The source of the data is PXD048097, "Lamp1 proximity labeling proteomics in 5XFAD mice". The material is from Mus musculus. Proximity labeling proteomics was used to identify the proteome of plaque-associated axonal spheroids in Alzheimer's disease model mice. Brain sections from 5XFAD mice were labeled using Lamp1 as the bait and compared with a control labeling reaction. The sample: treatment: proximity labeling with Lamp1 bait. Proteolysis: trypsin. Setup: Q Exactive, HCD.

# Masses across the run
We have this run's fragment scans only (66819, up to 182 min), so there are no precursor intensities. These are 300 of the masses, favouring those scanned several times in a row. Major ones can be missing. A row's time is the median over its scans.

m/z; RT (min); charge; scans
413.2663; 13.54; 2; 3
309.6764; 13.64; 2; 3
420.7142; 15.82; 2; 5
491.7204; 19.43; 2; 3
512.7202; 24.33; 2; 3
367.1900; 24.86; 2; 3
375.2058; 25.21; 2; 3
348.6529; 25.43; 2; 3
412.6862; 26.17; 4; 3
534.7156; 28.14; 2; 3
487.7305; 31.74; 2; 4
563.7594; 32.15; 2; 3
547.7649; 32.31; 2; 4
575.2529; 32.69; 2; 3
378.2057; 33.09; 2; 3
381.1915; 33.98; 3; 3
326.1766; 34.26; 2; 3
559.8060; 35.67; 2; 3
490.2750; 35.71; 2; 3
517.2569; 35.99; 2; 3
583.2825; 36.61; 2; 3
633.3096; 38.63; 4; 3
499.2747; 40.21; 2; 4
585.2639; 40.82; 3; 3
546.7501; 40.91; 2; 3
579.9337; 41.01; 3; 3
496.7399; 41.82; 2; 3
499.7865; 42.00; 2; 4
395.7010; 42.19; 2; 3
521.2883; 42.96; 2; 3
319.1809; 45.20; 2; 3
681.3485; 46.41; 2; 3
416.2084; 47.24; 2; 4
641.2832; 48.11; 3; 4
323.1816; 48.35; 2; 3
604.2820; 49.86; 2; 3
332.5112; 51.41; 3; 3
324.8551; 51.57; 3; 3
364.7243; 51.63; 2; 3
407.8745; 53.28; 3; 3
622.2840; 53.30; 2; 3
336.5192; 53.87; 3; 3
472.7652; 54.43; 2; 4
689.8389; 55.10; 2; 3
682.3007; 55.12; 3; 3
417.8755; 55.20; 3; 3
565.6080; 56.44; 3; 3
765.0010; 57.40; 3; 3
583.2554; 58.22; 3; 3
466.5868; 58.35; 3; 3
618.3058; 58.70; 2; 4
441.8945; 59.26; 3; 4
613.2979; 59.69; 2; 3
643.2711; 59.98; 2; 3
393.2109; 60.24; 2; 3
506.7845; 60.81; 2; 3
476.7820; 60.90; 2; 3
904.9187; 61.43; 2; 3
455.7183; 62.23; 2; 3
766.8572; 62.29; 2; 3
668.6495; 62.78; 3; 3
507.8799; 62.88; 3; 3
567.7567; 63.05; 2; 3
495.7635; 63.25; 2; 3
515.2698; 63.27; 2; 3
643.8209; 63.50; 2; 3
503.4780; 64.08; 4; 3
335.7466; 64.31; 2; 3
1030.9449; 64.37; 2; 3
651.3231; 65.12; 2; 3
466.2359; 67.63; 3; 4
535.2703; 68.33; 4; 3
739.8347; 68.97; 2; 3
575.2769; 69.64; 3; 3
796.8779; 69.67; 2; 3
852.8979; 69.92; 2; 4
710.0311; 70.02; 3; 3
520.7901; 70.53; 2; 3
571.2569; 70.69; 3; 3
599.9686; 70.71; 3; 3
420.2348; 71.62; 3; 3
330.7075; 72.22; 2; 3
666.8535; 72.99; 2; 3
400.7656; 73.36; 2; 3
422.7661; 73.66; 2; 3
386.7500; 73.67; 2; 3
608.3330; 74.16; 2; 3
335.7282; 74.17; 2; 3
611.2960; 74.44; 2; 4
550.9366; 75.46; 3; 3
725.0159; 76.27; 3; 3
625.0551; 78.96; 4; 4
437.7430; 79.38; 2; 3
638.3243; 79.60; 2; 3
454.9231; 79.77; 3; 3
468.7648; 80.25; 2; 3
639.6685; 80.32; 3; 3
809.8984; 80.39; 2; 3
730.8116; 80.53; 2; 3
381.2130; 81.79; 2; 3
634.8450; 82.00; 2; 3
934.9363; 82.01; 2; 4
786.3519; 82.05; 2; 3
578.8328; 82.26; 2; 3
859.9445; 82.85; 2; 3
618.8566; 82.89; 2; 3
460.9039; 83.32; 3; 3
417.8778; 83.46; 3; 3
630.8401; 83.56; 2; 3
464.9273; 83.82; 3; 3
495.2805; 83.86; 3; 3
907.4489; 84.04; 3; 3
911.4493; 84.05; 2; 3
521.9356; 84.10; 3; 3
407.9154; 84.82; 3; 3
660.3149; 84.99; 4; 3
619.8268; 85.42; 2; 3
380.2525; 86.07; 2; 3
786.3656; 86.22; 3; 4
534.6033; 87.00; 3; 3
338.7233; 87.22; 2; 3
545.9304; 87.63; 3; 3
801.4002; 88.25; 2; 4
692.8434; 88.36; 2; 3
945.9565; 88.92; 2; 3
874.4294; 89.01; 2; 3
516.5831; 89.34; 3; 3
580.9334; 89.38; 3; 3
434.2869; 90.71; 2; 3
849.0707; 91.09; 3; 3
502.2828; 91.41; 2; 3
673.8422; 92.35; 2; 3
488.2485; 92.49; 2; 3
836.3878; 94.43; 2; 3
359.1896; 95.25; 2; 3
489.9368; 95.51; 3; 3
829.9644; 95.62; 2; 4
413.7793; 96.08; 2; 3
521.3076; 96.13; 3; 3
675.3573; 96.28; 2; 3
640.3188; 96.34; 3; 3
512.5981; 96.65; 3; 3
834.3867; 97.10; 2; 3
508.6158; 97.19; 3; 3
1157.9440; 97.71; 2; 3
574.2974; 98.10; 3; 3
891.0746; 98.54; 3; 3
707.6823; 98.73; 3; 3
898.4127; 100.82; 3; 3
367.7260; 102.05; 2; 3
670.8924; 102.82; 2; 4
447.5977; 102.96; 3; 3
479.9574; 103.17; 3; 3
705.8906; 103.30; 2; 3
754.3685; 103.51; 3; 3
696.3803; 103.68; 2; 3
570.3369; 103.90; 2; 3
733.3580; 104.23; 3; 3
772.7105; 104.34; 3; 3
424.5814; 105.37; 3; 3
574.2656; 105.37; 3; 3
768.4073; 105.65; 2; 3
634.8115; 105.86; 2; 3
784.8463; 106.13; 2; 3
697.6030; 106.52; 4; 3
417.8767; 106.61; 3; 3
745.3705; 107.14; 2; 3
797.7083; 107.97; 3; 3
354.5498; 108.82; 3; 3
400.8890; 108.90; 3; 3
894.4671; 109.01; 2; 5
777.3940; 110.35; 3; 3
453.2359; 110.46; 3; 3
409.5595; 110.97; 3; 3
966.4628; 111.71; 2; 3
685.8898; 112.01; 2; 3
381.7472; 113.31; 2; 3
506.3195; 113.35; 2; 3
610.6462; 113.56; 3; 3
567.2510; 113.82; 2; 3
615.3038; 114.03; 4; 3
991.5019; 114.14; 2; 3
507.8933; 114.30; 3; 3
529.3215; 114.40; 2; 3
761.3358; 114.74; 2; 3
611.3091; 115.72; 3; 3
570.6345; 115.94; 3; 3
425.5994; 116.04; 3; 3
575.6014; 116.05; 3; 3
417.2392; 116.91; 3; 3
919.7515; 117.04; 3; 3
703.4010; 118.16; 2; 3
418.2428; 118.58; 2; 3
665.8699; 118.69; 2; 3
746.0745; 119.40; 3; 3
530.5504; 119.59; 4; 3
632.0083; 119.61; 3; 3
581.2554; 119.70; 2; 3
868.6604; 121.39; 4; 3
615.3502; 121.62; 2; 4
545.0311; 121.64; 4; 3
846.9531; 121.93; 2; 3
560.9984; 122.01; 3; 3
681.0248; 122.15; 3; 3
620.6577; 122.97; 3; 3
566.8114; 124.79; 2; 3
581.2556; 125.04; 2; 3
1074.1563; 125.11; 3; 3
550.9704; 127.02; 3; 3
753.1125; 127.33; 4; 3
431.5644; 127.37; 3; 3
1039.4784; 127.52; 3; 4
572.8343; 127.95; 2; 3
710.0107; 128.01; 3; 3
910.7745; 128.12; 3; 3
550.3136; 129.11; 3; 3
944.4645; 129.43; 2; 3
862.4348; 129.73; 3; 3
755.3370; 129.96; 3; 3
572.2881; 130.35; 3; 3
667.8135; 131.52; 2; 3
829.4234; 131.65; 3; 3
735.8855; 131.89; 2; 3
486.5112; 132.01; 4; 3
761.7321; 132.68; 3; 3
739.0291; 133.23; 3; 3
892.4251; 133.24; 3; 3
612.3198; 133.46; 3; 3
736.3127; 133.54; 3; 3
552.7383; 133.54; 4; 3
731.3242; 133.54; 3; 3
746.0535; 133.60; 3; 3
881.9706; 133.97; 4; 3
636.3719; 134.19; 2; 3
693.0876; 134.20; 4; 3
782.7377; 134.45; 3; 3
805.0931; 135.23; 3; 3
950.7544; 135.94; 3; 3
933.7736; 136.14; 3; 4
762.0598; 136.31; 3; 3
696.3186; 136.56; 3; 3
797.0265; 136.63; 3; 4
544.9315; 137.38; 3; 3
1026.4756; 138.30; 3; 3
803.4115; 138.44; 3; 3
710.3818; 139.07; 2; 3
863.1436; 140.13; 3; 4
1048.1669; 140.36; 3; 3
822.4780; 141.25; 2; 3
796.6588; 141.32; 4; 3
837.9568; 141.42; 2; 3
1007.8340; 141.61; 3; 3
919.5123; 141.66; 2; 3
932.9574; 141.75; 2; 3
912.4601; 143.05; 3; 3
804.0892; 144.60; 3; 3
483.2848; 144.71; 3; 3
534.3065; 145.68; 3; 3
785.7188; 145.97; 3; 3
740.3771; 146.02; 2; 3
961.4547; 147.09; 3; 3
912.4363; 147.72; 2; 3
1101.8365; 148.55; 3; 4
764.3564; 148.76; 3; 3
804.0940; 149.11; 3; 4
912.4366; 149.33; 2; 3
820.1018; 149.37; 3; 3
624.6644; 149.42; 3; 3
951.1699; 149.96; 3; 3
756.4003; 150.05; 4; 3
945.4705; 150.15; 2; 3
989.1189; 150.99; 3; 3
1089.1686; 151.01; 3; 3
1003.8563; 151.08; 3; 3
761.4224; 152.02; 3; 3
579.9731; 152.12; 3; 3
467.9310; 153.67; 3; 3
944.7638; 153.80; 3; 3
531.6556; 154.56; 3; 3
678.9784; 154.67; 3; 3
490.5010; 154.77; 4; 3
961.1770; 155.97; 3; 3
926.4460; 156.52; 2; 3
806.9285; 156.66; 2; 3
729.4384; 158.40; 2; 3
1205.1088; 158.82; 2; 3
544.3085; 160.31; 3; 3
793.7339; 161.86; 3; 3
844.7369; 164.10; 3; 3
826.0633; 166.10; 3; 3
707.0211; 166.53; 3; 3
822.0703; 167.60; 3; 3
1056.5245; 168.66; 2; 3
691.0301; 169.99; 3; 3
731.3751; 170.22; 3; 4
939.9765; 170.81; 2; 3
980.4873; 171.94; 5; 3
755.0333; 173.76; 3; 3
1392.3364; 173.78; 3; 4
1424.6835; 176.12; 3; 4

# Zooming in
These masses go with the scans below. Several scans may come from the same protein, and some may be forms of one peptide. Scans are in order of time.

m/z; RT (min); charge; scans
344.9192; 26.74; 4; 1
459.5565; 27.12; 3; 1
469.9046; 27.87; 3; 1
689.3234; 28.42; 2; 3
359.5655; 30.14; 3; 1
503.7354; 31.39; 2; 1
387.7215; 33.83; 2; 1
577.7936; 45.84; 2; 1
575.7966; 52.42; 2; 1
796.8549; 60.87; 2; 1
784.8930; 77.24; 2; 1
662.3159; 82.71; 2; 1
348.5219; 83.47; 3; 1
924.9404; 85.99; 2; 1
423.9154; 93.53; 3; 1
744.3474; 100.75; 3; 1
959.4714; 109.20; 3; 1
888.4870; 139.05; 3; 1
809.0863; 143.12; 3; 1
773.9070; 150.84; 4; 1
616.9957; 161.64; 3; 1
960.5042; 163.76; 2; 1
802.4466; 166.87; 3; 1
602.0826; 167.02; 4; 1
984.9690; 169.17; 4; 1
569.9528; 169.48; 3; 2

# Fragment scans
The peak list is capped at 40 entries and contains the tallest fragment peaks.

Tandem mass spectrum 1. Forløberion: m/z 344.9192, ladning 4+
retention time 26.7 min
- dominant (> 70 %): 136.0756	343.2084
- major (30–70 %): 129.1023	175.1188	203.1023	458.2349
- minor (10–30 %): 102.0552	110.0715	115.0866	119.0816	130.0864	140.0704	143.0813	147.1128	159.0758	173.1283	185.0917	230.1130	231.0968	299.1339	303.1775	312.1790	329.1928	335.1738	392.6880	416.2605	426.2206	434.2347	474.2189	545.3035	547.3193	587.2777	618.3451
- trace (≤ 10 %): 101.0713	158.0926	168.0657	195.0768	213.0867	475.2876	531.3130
Fragment matches:
101.0713 → imm Q
110.0715 → imm H
136.0756 → imm Y
158.0926 → y1-NH3
175.1188 → y1
213.0867 → b2-NH3
230.1130 → b2
299.1339 → b3-H2O
312.1790 → y2
335.1738 → y5 2+
392.6880 → y6 2+
426.2206 → y3
474.2189 → y7 2+
Candidates: {"TQSIYDDKNHR": "99%"}
Protein: Excitatory amino acid transporter 2 (Slc1a2, P43006)

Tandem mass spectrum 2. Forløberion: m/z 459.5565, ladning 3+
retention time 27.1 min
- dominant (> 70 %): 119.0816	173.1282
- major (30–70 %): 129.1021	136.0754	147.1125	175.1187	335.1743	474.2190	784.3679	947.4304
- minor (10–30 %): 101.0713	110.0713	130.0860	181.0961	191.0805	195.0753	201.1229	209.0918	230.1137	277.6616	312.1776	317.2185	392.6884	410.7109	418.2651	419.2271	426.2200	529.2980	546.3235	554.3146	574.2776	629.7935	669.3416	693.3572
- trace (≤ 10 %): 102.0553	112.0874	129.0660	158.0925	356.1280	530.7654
The same neutral mass as scan 1, in a different charge state and at about the same time. The peaks in common include scan 1's b2, y1, y2, y3, y5 2+, y6 2+ and y7 2+.
Fragment matches:
101.0713 → imm Q
110.0713 → imm H
112.0874 → imm R-NH3
136.0754 → imm Y
158.0925 → y1-NH3
173.1282 → SI-CO internal
175.1187 → y1
201.1229 → SI internal
230.1137 → b2
277.6616 → y4 2+
312.1776 → y2
335.1743 → y5 2+
392.6884 → y6 2+
426.2200 → y3
474.2190 → y7 2+
530.7654 → y8 2+
554.3146 → y4
574.2776 → y9 2+
629.7935 → y10-NH3 2+
669.3416 → y5
784.3679 → y6
947.4304 → y7
Candidates: {"TQSIYDDKNHR": "99%"}
Protein: Excitatory amino acid transporter 2 (Slc1a2, P43006)

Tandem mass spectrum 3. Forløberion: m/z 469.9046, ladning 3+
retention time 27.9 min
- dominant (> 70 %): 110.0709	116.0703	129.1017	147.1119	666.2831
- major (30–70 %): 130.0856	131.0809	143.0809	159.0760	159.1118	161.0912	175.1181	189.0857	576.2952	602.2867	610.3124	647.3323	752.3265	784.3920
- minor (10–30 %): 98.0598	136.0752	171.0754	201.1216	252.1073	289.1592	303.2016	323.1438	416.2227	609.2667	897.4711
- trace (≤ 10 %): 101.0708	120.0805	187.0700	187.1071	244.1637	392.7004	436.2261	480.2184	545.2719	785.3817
Fragment matches:
110.0709 → imm H
129.1017 → y1-H2O
130.0856 → y1-NH3
147.1119 → y1
161.0912 → a2
171.0754 → b2-H2O
189.0857 → b2
252.1073 → GGH internal
303.2016 → y3
323.1438 → GGHA internal
392.7004 → y8 2+
576.2952 → y6
610.3124 → y13 2+
647.3323 → y7
784.3920 → y8
897.4711 → y9
Candidates: {"STGGHALHAGSEGVK": "99%"}
Protein: Caskin-1 (Caskin1, Q6P9K8)

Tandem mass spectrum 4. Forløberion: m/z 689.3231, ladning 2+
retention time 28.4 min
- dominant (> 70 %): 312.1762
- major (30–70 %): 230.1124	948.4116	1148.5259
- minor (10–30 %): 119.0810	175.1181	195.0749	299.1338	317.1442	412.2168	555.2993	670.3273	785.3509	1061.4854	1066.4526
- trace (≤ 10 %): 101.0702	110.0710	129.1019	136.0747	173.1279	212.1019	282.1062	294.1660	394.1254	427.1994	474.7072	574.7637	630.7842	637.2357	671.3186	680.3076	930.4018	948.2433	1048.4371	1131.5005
Relative to scan 1, this peptide measures about 0.98 Da heavier. Shared peaks include that scan's b2, y1 and y2. Moved by the same mass, divided by the ion's charge: that scan's y3 to 427.1994, y7 2+ to 474.7072.
Fragment matches:
101.0702 → imm Q
110.0710 → imm H
136.0747 → imm Y
175.1181 → y1
212.1019 → b2-H2O
230.1124 → b2
294.1660 → y2-H2O
299.1338 → b3-H2O
312.1762 → y2
317.1442 → b3
394.1254 → YDD internal
412.2168 → b4-H2O
427.1994 → y3
474.7072 → y7 2+
555.2993 → y4
574.7637 → y9 2+
670.3273 → y5
680.3076 → precursor-H2O 2+
785.3509 → y6
930.4018 → y7-H2O
948.4116 → y7
1048.4371 → b9-H2O
1061.4854 → y8
1066.4526 → b9
1131.5005 → y9-NH3
1148.5259 → y9
Candidates: {"TQSIYDDKN[+0.9840]HR": "99%"}
Protein: Excitatory amino acid transporter 2 (Slc1a2, P43006)

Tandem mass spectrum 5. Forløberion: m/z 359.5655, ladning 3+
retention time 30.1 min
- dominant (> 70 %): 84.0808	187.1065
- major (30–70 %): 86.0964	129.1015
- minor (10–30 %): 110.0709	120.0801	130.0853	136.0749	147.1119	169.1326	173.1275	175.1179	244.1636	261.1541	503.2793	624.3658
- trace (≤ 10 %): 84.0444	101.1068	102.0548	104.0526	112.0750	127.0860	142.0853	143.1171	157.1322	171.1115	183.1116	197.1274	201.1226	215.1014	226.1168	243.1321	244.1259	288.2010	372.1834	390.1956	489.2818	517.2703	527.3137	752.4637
Fragment matches:
84.0808 → imm K-NH3
101.1068 → a1
129.1015 → y1-H2O
130.0853 → y1-NH3
147.1119 → y1
244.1636 → y2
527.3137 → y5
624.3658 → y6
752.4637 → y7
Candidates: {"KPVKPPVSPK": "90%"}
Protein: Caskin-1 (Caskin1, Q6P9K8)

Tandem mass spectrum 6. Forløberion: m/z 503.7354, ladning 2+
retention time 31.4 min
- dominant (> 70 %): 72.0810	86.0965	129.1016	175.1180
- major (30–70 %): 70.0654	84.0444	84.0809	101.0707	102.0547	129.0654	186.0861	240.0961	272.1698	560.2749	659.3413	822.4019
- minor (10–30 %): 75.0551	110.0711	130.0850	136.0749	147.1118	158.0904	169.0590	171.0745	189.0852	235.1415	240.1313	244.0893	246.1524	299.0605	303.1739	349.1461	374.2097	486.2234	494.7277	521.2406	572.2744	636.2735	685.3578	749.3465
Fragment matches:
84.0444 → imm E-H2O
86.0965 → imm L/I
101.0707 → imm Q
102.0547 → a1
158.0904 → y1-NH3
175.1180 → y1
240.0961 → b2-H2O
246.1524 → y2
303.1739 → y3
374.2097 → y4
486.2234 → b4
494.7277 → precursor-H2O 2+
521.2406 → y5
572.2744 → y6-CH4SO
636.2735 → y6
685.3578 → y7-CH4SO
749.3465 → y7
Candidates: {"EQLDM[+15.9949]AGAR": "99%"}
Protein: Dynactin subunit 1 (Dctn1, O08788)

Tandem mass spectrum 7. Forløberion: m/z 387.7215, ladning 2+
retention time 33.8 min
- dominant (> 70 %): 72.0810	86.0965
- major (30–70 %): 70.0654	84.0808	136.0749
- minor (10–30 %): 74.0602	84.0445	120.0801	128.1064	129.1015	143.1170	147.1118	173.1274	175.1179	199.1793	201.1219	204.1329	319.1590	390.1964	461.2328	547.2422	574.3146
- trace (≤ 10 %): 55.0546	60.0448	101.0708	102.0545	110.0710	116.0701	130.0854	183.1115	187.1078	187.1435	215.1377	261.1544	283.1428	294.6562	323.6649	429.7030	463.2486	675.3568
Fragment matches:
72.0810 → imm V
74.0602 → imm T
84.0808 → imm K-NH3
86.0965 → imm L/I
129.1015 → y1-H2O
130.0854 → y1-NH3
147.1118 → y1
173.1274 → a2
183.1115 → b2-H2O
187.1078 → y2-NH3
187.1435 → TL-CO internal
201.1219 → b2
204.1329 → y2
215.1377 → TL internal
319.1590 → y3
390.1964 → y4
461.2328 → y5
574.3146 → y6
675.3568 → y7
Candidates: {"VTLAAN[+0.9840]GK": "99%"}
Protein: Excitatory amino acid transporter 2 (Slc1a2, P43006)

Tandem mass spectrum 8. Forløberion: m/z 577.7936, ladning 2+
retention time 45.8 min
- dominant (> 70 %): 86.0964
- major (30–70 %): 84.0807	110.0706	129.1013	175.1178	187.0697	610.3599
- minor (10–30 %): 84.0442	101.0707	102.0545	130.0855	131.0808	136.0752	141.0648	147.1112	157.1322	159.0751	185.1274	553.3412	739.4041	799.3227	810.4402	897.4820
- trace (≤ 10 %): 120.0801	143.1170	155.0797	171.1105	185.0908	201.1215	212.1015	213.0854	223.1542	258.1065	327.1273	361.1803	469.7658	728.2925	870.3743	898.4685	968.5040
Fragment matches:
84.0442 → imm E-H2O
86.0964 → imm L/I
102.0545 → imm E
155.0797 → GP internal
157.1322 → LA-CO internal
159.0751 → a2
175.1178 → y1
185.1274 → LA internal
187.0697 → b2
258.1065 → b3
327.1273 → b4-H2O
553.3412 → y5
610.3599 → y6
739.4041 → y7
810.4402 → y8
968.5040 → y10
Candidates: {"GEASAEGPPLAR": "99%"}
Protein: Caskin-1 (Caskin1, Q6P9K8)

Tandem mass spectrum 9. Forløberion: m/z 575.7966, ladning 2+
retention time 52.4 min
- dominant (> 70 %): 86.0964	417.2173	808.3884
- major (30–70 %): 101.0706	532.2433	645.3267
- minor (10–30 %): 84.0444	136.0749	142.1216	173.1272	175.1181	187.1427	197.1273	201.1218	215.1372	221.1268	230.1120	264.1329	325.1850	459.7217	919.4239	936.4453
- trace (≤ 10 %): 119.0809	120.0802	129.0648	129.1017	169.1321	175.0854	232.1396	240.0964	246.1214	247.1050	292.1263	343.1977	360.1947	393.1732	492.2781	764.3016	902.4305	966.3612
Fragment matches:
84.0444 → imm Q-NH3
86.0964 → imm L/I
101.0706 → imm Q
136.0749 → imm Y
175.1181 → y1
187.1427 → a2
197.1273 → b2-H2O
215.1372 → b2
230.1120 → TQ internal
232.1396 → y2
264.1329 → QY-CO internal
292.1263 → QY internal
325.1850 → b3-H2O
343.1977 → b3
360.1947 → y3
393.1732 → TQY internal
417.2173 → y4
459.7217 → y8-H2O 2+
532.2433 → y5
645.3267 → y6
808.3884 → y7
919.4239 → y8-NH3
936.4453 → y8
Candidates: {"LTQYIDGQGR": "90%"}
Protein: Calcium/calmodulin-dependent protein kinase type II subunit beta (Camk2b, P28652) (or a close relative)

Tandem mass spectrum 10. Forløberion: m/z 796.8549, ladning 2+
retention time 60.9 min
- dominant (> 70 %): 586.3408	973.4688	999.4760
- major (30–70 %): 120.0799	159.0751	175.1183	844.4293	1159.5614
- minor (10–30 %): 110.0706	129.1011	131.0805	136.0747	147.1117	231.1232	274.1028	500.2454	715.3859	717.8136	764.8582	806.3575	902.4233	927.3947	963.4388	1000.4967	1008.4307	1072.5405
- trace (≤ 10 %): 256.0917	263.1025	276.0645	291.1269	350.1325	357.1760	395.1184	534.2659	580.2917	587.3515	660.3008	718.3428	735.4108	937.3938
Fragment matches:
131.0805 → a2
159.0751 → b2
175.1183 → y1
256.0917 → b3-H2O
274.1028 → b3
276.0645 → DC[+57.0215] internal
580.2917 → y9 2+
586.3408 → y4
660.3008 → y10 2+
715.3859 → y5
717.8136 → y11 2+
844.4293 → y6
973.4688 → y7
1072.5405 → y8
1159.5614 → y9
Candidates: {"SADC[+57.0215]SVEEEPWKR": "99%"}
Protein: Excitatory amino acid transporter 2 (Slc1a2, P43006)

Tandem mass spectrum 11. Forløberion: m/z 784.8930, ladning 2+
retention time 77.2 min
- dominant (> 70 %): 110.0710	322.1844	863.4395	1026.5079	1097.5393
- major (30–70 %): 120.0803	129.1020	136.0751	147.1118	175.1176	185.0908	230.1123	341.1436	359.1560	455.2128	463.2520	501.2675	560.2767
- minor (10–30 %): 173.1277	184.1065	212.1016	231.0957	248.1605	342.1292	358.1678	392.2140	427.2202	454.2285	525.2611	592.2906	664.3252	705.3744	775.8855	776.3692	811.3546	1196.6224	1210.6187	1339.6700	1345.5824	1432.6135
Fragment matches:
129.1020 → y1-H2O
136.0751 → imm Y
147.1118 → y1
212.1016 → b2-H2O
230.1123 → b2
231.0957 → TE internal
248.1605 → y2
341.1436 → b3-H2O
342.1292 → b3-NH3
359.1560 → b3
392.2140 → y4
454.2285 → b4-H2O
455.2128 → b4-NH3
463.2520 → y5
525.2611 → b5-H2O
592.2906 → y6
705.3744 → y7
775.8855 → precursor-H2O 2+
776.3692 → precursor-NH3 2+
863.4395 → y9
1026.5079 → y10
1097.5393 → y11
1210.6187 → y12
1339.6700 → y13
Candidates: {"QTEIAYGTLEAGSTK": "99%"}
Protein: Glutamate receptor 1 (Gria1, P23818)

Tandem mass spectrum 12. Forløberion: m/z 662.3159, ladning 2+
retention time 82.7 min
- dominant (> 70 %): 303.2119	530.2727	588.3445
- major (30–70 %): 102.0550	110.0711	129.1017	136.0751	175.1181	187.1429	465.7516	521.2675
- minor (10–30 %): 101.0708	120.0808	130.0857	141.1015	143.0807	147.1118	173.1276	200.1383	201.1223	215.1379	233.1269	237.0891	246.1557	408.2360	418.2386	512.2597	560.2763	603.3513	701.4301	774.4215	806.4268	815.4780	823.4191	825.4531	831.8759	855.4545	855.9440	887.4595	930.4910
Fragment matches:
102.0550 → imm E
175.1181 → y1
237.0891 → a2
303.2119 → y2
408.2360 → y7 2+
418.2386 → y3
465.7516 → y8 2+
521.2675 → y9-H2O 2+
530.2727 → y9 2+
588.3445 → y5
701.4301 → y6
815.4780 → y7
930.4910 → y8
Candidates: {"C[+47.9847]LEDNLGIDKR": "85%"}
Protein: Excitatory amino acid transporter 2 (Slc1a2, P43006)

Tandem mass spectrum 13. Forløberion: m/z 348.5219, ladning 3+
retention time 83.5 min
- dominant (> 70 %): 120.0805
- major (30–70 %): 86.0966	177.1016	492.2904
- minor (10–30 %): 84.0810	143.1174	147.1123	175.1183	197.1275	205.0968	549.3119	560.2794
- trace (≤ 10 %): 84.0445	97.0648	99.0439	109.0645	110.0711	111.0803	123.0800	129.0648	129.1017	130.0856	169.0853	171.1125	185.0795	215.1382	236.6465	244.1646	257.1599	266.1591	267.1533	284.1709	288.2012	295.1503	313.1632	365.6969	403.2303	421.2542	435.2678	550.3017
Fragment matches:
84.0445 → imm E-H2O
84.0810 → imm K-NH3
86.0966 → imm L/I
110.0711 → imm H
120.0805 → imm F
129.0648 → AG internal
129.1017 → y1-H2O
130.0856 → y1-NH3
143.1174 → GL-CO internal
147.1123 → y1
171.1125 → GL internal
215.1382 → a2
266.1591 → y2-H2O
284.1709 → y2
365.6969 → y6 2+
560.2794 → y4
Candidates: {"ELAGLFEHK": "99%"}
Protein: 480-kDa ankyrinG (Ank3, W6PPR4)

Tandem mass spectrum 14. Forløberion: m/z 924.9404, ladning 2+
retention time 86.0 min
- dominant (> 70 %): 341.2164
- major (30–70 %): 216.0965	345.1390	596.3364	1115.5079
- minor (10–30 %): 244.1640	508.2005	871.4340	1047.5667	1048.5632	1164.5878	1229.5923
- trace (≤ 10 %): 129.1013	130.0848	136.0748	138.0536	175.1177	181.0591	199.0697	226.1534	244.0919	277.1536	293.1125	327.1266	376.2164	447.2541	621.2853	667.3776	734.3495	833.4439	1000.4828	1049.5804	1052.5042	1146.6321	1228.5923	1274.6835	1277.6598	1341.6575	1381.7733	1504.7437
Fragment matches:
129.1013 → y1-H2O
130.0848 → y1-NH3
136.0748 → imm Y
199.0697 → b2-NH3
216.0965 → b2
226.1534 → y2-H2O
244.1640 → y2
277.1536 → YL internal
293.1125 → EY internal
327.1266 → b3-H2O
341.2164 → y3
345.1390 → b3
508.2005 → b4
596.3364 → y6
621.2853 → b5
667.3776 → y7
871.4340 → y9
1000.4828 → y10
1115.5079 → y11
1164.5878 → y12-CH4SO
1228.5923 → y12
1277.6598 → y13-CH4SO
1341.6575 → y13
1504.7437 → y14
Candidates: {"SQEYLLDEGM[+15.9949]APGTPPK": "99%"}
Protein: Caskin-1 (Caskin1, Q6P9K8)

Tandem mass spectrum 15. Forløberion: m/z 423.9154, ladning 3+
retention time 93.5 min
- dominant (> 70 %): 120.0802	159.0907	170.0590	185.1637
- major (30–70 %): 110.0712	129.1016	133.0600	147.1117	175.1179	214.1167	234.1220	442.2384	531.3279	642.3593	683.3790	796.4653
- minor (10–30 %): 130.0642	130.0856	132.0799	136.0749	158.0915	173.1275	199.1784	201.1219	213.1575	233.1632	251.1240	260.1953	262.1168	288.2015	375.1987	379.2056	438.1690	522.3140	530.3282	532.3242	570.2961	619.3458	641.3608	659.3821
Fragment matches:
110.0712 → imm H
120.0802 → imm F
129.1016 → y1-H2O
130.0856 → y1-NH3
147.1117 → y1
185.1637 → a2
201.1219 → y2-NH3
213.1575 → b2
375.1987 → NFL internal
379.2056 → LQH internal
442.2384 → y4
570.2961 → y5
683.3790 → y6
796.4653 → y7
Candidates: {"IVNFLLQHSAK": "99%"}
Protein: 480-kDa ankyrinG (Ank3, W6PPR4)

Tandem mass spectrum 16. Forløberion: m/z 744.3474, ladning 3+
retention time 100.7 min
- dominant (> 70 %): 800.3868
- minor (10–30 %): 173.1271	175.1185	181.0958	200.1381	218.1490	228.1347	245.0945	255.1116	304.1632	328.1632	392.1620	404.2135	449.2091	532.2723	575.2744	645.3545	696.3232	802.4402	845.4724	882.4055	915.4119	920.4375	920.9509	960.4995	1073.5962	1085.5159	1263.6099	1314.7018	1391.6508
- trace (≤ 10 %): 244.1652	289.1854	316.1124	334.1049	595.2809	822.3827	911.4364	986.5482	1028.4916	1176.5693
Fragment matches:
181.0958 → b2-CH4SO
200.1381 → y2-H2O
218.1490 → y2
245.0945 → b2
289.1854 → y3
328.1632 → b3-CH4SO
392.1620 → b3
404.2135 → y4
532.2723 → y5
645.3545 → y6
696.3232 → y14 2+
822.3827 → y16 2+
845.4724 → y8
911.4364 → y18-H2O 2+
920.4375 → y18 2+
960.4995 → y9
1176.5693 → y11
1263.6099 → y12
1391.6508 → y14
Candidates: {"M[+15.9949]PFPVN[+0.9840]HGASSEDSLLQDAAK": "90%"}
Protein: Ubiquitin carboxyl-terminal hydrolase isozyme L1 (Uchl1, Q9R0P9)

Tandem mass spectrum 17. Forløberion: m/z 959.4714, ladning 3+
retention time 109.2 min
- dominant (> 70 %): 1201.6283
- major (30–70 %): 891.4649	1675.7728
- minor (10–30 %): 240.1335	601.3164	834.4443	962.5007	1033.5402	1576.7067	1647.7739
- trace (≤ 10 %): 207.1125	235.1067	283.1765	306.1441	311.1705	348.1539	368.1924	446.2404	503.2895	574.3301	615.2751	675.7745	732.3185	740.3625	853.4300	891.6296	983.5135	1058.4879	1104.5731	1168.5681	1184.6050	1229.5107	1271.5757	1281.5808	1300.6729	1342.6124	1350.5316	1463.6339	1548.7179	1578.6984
Fragment matches:
207.1125 → a2
235.1067 → b2
240.1335 → PAA internal
306.1441 → b3
311.1705 → PAAA internal
368.1924 → PAAAG internal
446.2404 → y8 2+
503.2895 → y4
574.3301 → y5
601.3164 → y12 2+
675.7745 → b12 2+
732.3185 → b13 2+
834.4443 → y7
891.4649 → y8
962.5007 → y9
1033.5402 → y10
1104.5731 → y11
1184.6050 → y12-NH3
1201.6283 → y12
1350.5316 → b12
1463.6339 → b13
1548.7179 → a14
1576.7067 → b14
1647.7739 → a15
1675.7728 → b15
Candidates: {"YAASDSEPERDELLVPAAAGPYATVQR": "99%"}
Protein: Caskin-1 (Caskin1, Q6P9K8)

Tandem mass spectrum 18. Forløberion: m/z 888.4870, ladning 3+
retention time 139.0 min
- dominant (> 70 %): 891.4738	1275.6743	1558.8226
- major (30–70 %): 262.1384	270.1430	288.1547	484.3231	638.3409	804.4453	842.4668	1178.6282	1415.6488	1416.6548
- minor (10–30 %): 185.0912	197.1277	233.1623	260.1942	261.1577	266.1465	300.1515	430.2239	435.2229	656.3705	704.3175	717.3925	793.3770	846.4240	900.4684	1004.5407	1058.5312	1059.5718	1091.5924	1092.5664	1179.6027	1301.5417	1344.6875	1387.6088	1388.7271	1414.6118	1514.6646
Fragment matches:
185.0912 → PS internal
197.1277 → VP internal
233.1623 → LF-CO internal
260.1942 → y2
261.1577 → LF internal
270.1430 → b3-H2O
288.1547 → b3
435.2229 → b4
638.3409 → y12 2+
804.4453 → y7
846.4240 → b9-H2O
891.4738 → y8
1091.5924 → y10
1178.6282 → y11
1275.6743 → y12
1558.8226 → y15
Candidates: {"SSLFLASSALKPSVPSSLSSSQEILK": "90%"}
Protein: 480-kDa ankyrinG (Ank3, W6PPR4)

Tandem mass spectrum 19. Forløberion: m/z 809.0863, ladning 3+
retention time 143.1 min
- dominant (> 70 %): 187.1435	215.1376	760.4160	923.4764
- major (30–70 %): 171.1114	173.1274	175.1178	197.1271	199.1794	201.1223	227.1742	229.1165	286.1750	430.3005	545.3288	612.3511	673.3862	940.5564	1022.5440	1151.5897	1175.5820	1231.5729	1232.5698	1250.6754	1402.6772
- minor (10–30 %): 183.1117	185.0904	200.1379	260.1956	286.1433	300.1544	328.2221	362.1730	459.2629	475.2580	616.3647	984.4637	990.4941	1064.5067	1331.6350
Fragment matches:
171.1114 → AV internal
185.0904 → PS internal
187.1435 → y3 2+
197.1271 → IT-H2O internal
199.1794 → a2
201.1223 → VE-CO internal
215.1376 → IT internal
227.1742 → b2
229.1165 → VE internal
260.1956 → y2
300.1544 → AVE internal
328.2221 → b3
430.3005 → y4
459.2629 → b4
545.3288 → y5
616.3647 → y6
673.3862 → y7
760.4160 → y8
923.4764 → y9
990.4941 → b9
1022.5440 → y10
1151.5897 → y11
1175.5820 → b11
Candidates: {"IITMLPSSM[+15.9949]NAVEVYSGAN[+0.9840]GILK": "55%", "IITM[+15.9949]LPSSMNAVEVYSGAN[+0.9840]GILK": "45%"}
Same sequence; the site is what is uncertain.
Protein: 3-hydroxyisobutyrate dehydrogenase, mitochondrial (Hibadh, Q99L13)

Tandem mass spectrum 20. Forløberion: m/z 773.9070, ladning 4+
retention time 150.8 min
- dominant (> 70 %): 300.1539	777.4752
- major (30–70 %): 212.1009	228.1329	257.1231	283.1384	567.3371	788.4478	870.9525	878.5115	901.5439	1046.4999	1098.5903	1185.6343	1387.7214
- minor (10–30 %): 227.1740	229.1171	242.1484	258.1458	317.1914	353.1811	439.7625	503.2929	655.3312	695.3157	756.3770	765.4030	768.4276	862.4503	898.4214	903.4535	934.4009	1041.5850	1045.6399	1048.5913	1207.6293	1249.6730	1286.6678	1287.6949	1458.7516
Fragment matches:
212.1009 → PN internal
227.1740 → LL internal
228.1329 → VQ internal
229.1171 → DI internal
242.1484 → QL internal
257.1231 → QQ internal
283.1384 → PNA internal
300.1539 → b3
317.1914 → y3
439.7625 → y8 2+
567.3371 → y5
655.3312 → b6
765.4030 → y15 2+
768.4276 → b7
777.4752 → y7
862.4503 → y17-NH3 2+
870.9525 → y17 2+
878.5115 → y8
1041.5850 → y9
1098.5903 → y10
1185.6343 → y11
1286.6678 → y12
1387.7214 → y13
1458.7516 → y14
Candidates: {"ADIVQQLLQQGASPNAATTSGYTPLHLAAR": "99%"}
Protein: 480-kDa ankyrinG (Ank3, W6PPR4)

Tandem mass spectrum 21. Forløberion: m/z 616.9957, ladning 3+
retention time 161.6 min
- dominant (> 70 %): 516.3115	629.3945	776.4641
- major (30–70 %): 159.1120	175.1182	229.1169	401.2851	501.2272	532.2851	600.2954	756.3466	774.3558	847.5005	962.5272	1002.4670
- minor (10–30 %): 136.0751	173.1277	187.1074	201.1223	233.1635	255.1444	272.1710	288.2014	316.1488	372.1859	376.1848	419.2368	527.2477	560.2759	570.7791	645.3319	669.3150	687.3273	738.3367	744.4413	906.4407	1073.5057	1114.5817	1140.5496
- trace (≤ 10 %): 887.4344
Fragment matches:
159.1120 → VS-CO internal
173.1277 → SL-CO internal
175.1182 → y1
187.1074 → VS internal
201.1223 → SL internal
229.1169 → EV internal
288.2014 → y2
316.1488 → EVS internal
372.1859 → b3
376.1848 → FLD internal
401.2851 → y3
501.2272 → b4
516.3115 → y4
600.2954 → b5
629.3945 → y5
669.3150 → b6-H2O
687.3273 → b6
756.3466 → b7-H2O
774.3558 → b7
776.4641 → y6
847.5005 → y7
887.4344 → b8
962.5272 → y8
1002.4670 → b9
1073.5057 → b10
Candidates: {"K[+14.0157]NDEVSSLDAFLDLIR": "70%", "KND[+14.0157]EVSSLDAFLDLIR": "15%"}
Same sequence; the site is what is uncertain.
Protein: Excitatory amino acid transporter 2 (Slc1a2, P43006)

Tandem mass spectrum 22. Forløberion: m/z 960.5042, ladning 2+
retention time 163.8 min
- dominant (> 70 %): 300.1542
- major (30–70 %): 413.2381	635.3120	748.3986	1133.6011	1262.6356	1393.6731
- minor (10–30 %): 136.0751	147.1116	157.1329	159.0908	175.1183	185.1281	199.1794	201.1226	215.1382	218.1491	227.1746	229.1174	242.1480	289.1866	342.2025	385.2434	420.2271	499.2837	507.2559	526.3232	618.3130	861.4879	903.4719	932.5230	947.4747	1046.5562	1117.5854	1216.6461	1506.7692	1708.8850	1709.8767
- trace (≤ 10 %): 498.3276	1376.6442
Fragment matches:
147.1116 → y1
157.1329 → a2
185.1281 → b2
199.1794 → LL-CO internal
201.1226 → y2-NH3
218.1491 → y2
227.1746 → LL internal
229.1174 → LD internal
242.1480 → IQ internal
289.1866 → y3
300.1542 → b3
342.2025 → LDL internal
385.2434 → a4
413.2381 → b4
420.2271 → y4
498.3276 → a5
507.2559 → y5
526.3232 → b5
635.3120 → y6
748.3986 → y7
861.4879 → y8
932.5230 → y9
1046.5562 → y10
1133.6011 → y11
1262.6356 → y12
1376.6442 → y13-NH3
1393.6731 → y13
1506.7692 → y14
Candidates: {"ALDLLMESNAIIQSMAAK isolated at M+1": "90%"}
Protein: 2-amino-3-ketobutyrate coenzyme A ligase, mitochondrial (Gcat, O88986)

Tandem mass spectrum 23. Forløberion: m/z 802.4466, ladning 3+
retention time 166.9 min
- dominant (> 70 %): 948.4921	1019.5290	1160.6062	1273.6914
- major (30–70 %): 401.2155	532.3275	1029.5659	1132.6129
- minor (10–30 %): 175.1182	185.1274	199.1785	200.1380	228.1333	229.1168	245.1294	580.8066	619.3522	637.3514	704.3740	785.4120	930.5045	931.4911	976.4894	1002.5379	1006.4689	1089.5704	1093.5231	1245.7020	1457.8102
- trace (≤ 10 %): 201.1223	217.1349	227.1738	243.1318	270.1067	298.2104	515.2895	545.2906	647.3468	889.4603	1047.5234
Fragment matches:
175.1182 → y1
185.1274 → b2
199.1785 → LI-CO internal
201.1223 → DI-CO internal
217.1349 → ML-CO internal
227.1738 → LI internal
229.1168 → DI internal
245.1294 → ML internal
270.1067 → PGD internal
298.2104 → LIA internal
401.2155 → y7 2+
515.2895 → b10 2+
532.3275 → y4
580.8066 → b11 2+
619.3522 → b6
637.3514 → b12 2+
647.3468 → y5
704.3740 → y6
930.5045 → b9
948.4921 → y8
1019.5290 → y9
1029.5659 → b10
1132.6129 → y10
1160.6062 → b11
1245.7020 → y11
1273.6914 → b12
1457.8102 → b14
Candidates: {"LASPIHPDVVMLIAFPGDILMR": "90%"}
Protein: Excitatory amino acid transporter 2 (Slc1a2, P43006)

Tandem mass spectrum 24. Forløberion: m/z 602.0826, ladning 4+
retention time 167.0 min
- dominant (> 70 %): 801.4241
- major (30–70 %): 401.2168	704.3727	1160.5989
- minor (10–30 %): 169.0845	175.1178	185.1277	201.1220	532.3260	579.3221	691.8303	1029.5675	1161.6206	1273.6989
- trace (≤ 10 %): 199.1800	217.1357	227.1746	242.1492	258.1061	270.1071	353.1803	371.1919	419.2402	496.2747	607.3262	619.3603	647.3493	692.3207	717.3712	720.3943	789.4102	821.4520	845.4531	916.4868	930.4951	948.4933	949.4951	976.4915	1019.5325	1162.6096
Same neutral mass as scan 23, at another charge and at about the same time. Shared peaks include scan 23's b12, y1, y4, y5, y6, y7 2+, y8 and y9.
Fragment matches:
175.1178 → y1
185.1277 → b2
199.1800 → LI-CO internal
227.1746 → LI internal
270.1071 → PGD internal
401.2168 → y7 2+
419.2402 → y3
496.2747 → PGDIL internal
532.3260 → y4
619.3603 → b6
647.3493 → y5
704.3727 → y6
801.4241 → y7
845.4531 → y15 2+
930.4951 → b9
948.4933 → y8
949.4951 → y8 isotope
1019.5325 → y9
1029.5675 → b10
1160.5989 → b11
1273.6989 → b12
Candidates: {"LASPIHPDVVMLIAFPGDILMR": "99%"}
Protein: Excitatory amino acid transporter 2 (Slc1a2, P43006)

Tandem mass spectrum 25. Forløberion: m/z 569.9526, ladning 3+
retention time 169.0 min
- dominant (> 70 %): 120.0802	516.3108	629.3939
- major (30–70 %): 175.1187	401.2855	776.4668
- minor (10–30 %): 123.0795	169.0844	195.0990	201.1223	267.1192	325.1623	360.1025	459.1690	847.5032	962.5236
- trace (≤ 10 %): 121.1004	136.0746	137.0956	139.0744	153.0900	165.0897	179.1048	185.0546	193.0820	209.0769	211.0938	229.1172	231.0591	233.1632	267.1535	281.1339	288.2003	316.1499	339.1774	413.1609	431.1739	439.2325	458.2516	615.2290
Fragment matches:
120.0802 → imm F
175.1187 → y1
201.1223 → SL internal
229.1172 → EV internal
231.0591 → b2
288.2003 → y2
316.1499 → EVS internal
360.1025 → b3
401.2855 → y3
431.1739 → a4
459.1690 → b4
516.3108 → y4
615.2290 → b6-H2O
629.3939 → y5
776.4668 → y6
847.5032 → y7
962.5236 → y8
Candidates: {"N[+0.9840]DEVSSLDAFLDLIR": "98%"}
Protein: Excitatory amino acid transporter 2 (Slc1a2, P43006)

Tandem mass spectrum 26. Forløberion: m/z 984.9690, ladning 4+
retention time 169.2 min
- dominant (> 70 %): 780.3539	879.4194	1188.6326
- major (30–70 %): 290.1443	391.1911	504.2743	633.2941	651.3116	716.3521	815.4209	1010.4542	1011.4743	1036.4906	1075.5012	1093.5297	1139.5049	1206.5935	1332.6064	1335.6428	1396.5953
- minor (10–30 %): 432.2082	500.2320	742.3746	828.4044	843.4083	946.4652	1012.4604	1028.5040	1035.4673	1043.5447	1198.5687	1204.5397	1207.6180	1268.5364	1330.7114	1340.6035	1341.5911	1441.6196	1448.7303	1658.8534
Fragment matches:
290.1443 → y2
391.1911 → y3
500.2320 → b4
504.2743 → y4
633.2941 → y5-H2O
651.3116 → y5
716.3521 → y6-CH4SO
780.3539 → y6
815.4209 → y7-CH4SO
828.4044 → b7
879.4194 → y7
946.4652 → y8-CH4SO
1010.4542 → y8
1011.4743 → b9-NH3
1028.5040 → b9
1036.4906 → b18 2+
1075.5012 → y9-CH4SO
1139.5049 → y9
1198.5687 → b11-H2O
1204.5397 → y10-CH4SO
1268.5364 → y10
1332.6064 → y12-CH4SO
1396.5953 → y12
Candidates: {"LQEELSQAESTIDELKEQVDAALGAEEMVEM[+15.9949]LTDR": "90%"}
Protein: Dynactin subunit 1 (Dctn1, O08788)

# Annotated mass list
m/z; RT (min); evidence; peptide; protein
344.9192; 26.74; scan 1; TQSIYDDKNHR; Slc1a2
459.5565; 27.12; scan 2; TQSIYDDKNHR; Slc1a2
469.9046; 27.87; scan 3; STGGHALHAGSEGVK; Caskin1
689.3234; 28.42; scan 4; TQSIYDDKN[+0.9840]HR; Slc1a2
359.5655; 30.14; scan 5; KPVKPPVSPK; Caskin1
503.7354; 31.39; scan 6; EQLDM[+15.9949]AGAR; Dctn1
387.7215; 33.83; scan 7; VTLAAN[+0.9840]GK; Slc1a2
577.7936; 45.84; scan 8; GEASAEGPPLAR; Caskin1
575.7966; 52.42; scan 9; LTQYIDGQGR; Camk2b (or a close relative)
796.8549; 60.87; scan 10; SADC[+57.0215]SVEEEPWKR; Slc1a2
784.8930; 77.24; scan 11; QTEIAYGTLEAGSTK; Gria1
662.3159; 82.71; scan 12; C[+47.9847]LEDNLGIDKR; Slc1a2
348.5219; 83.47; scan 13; ELAGLFEHK; Ank3
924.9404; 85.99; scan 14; SQEYLLDEGM[+15.9949]APGTPPK; Caskin1
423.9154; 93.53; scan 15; IVNFLLQHSAK; Ank3
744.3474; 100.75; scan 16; M[+15.9949]PFPVN[+0.9840]HGASSEDSLLQDAAK; Uchl1
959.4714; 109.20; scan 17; YAASDSEPERDELLVPAAAGPYATVQR; Caskin1
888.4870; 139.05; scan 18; SSLFLASSALKPSVPSSLSSSQEILK; Ank3
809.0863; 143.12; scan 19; IITMLPSSM[+15.9949]NAVEVYSGAN[+0.9840]GILK (site uncertain); Hibadh
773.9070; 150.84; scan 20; ADIVQQLLQQGASPNAATTSGYTPLHLAAR; Ank3
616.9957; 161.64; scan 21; K[+14.0157]NDEVSSLDAFLDLIR (site uncertain); Slc1a2
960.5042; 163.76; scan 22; ALDLLMESNAIIQSMAAK isolated at M+1; Gcat
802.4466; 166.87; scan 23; LASPIHPDVVMLIAFPGDILMR; Slc1a2
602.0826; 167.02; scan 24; LASPIHPDVVMLIAFPGDILMR; Slc1a2
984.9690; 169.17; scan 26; LQEELSQAESTIDELKEQVDAALGAEEMVEM[+15.9949]LTDR; Dctn1
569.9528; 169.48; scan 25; N[+0.9840]DEVSSLDAFLDLIR; Slc1a2

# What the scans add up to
- Scans 1, 2, 4, 7, 10, 12, 21, 23, 24 and 25: 7 peptides of Excitatory amino acid transporter 2 (Slc1a2, P43006). These scans cover residues 66-87, 158-173, 373-383, 518-528 and 550-570 of its 572 residues.
- Scans 3, 5, 8, 14 and 17: 5 peptides of Caskin-1 (Caskin1, Q6P9K8). These scans cover residues 399-413, 728-744, 888-914, 1108-1119 and 1222-1231 of its 1431 residues.
- Scans 6 and 26: 2 peptides of Dynactin subunit 1 (Dctn1, O08788). These scans cover residues 412-446 and 487-495 of its 1281 residues.
- Scans 13, 15, 18 and 20: 4 peptides of 480-kDa ankyrinG (Ank3, W6PPR4). These scans cover residues 512-541, 745-755, 1877-1902 and 2279-2287 of its 4332 residues.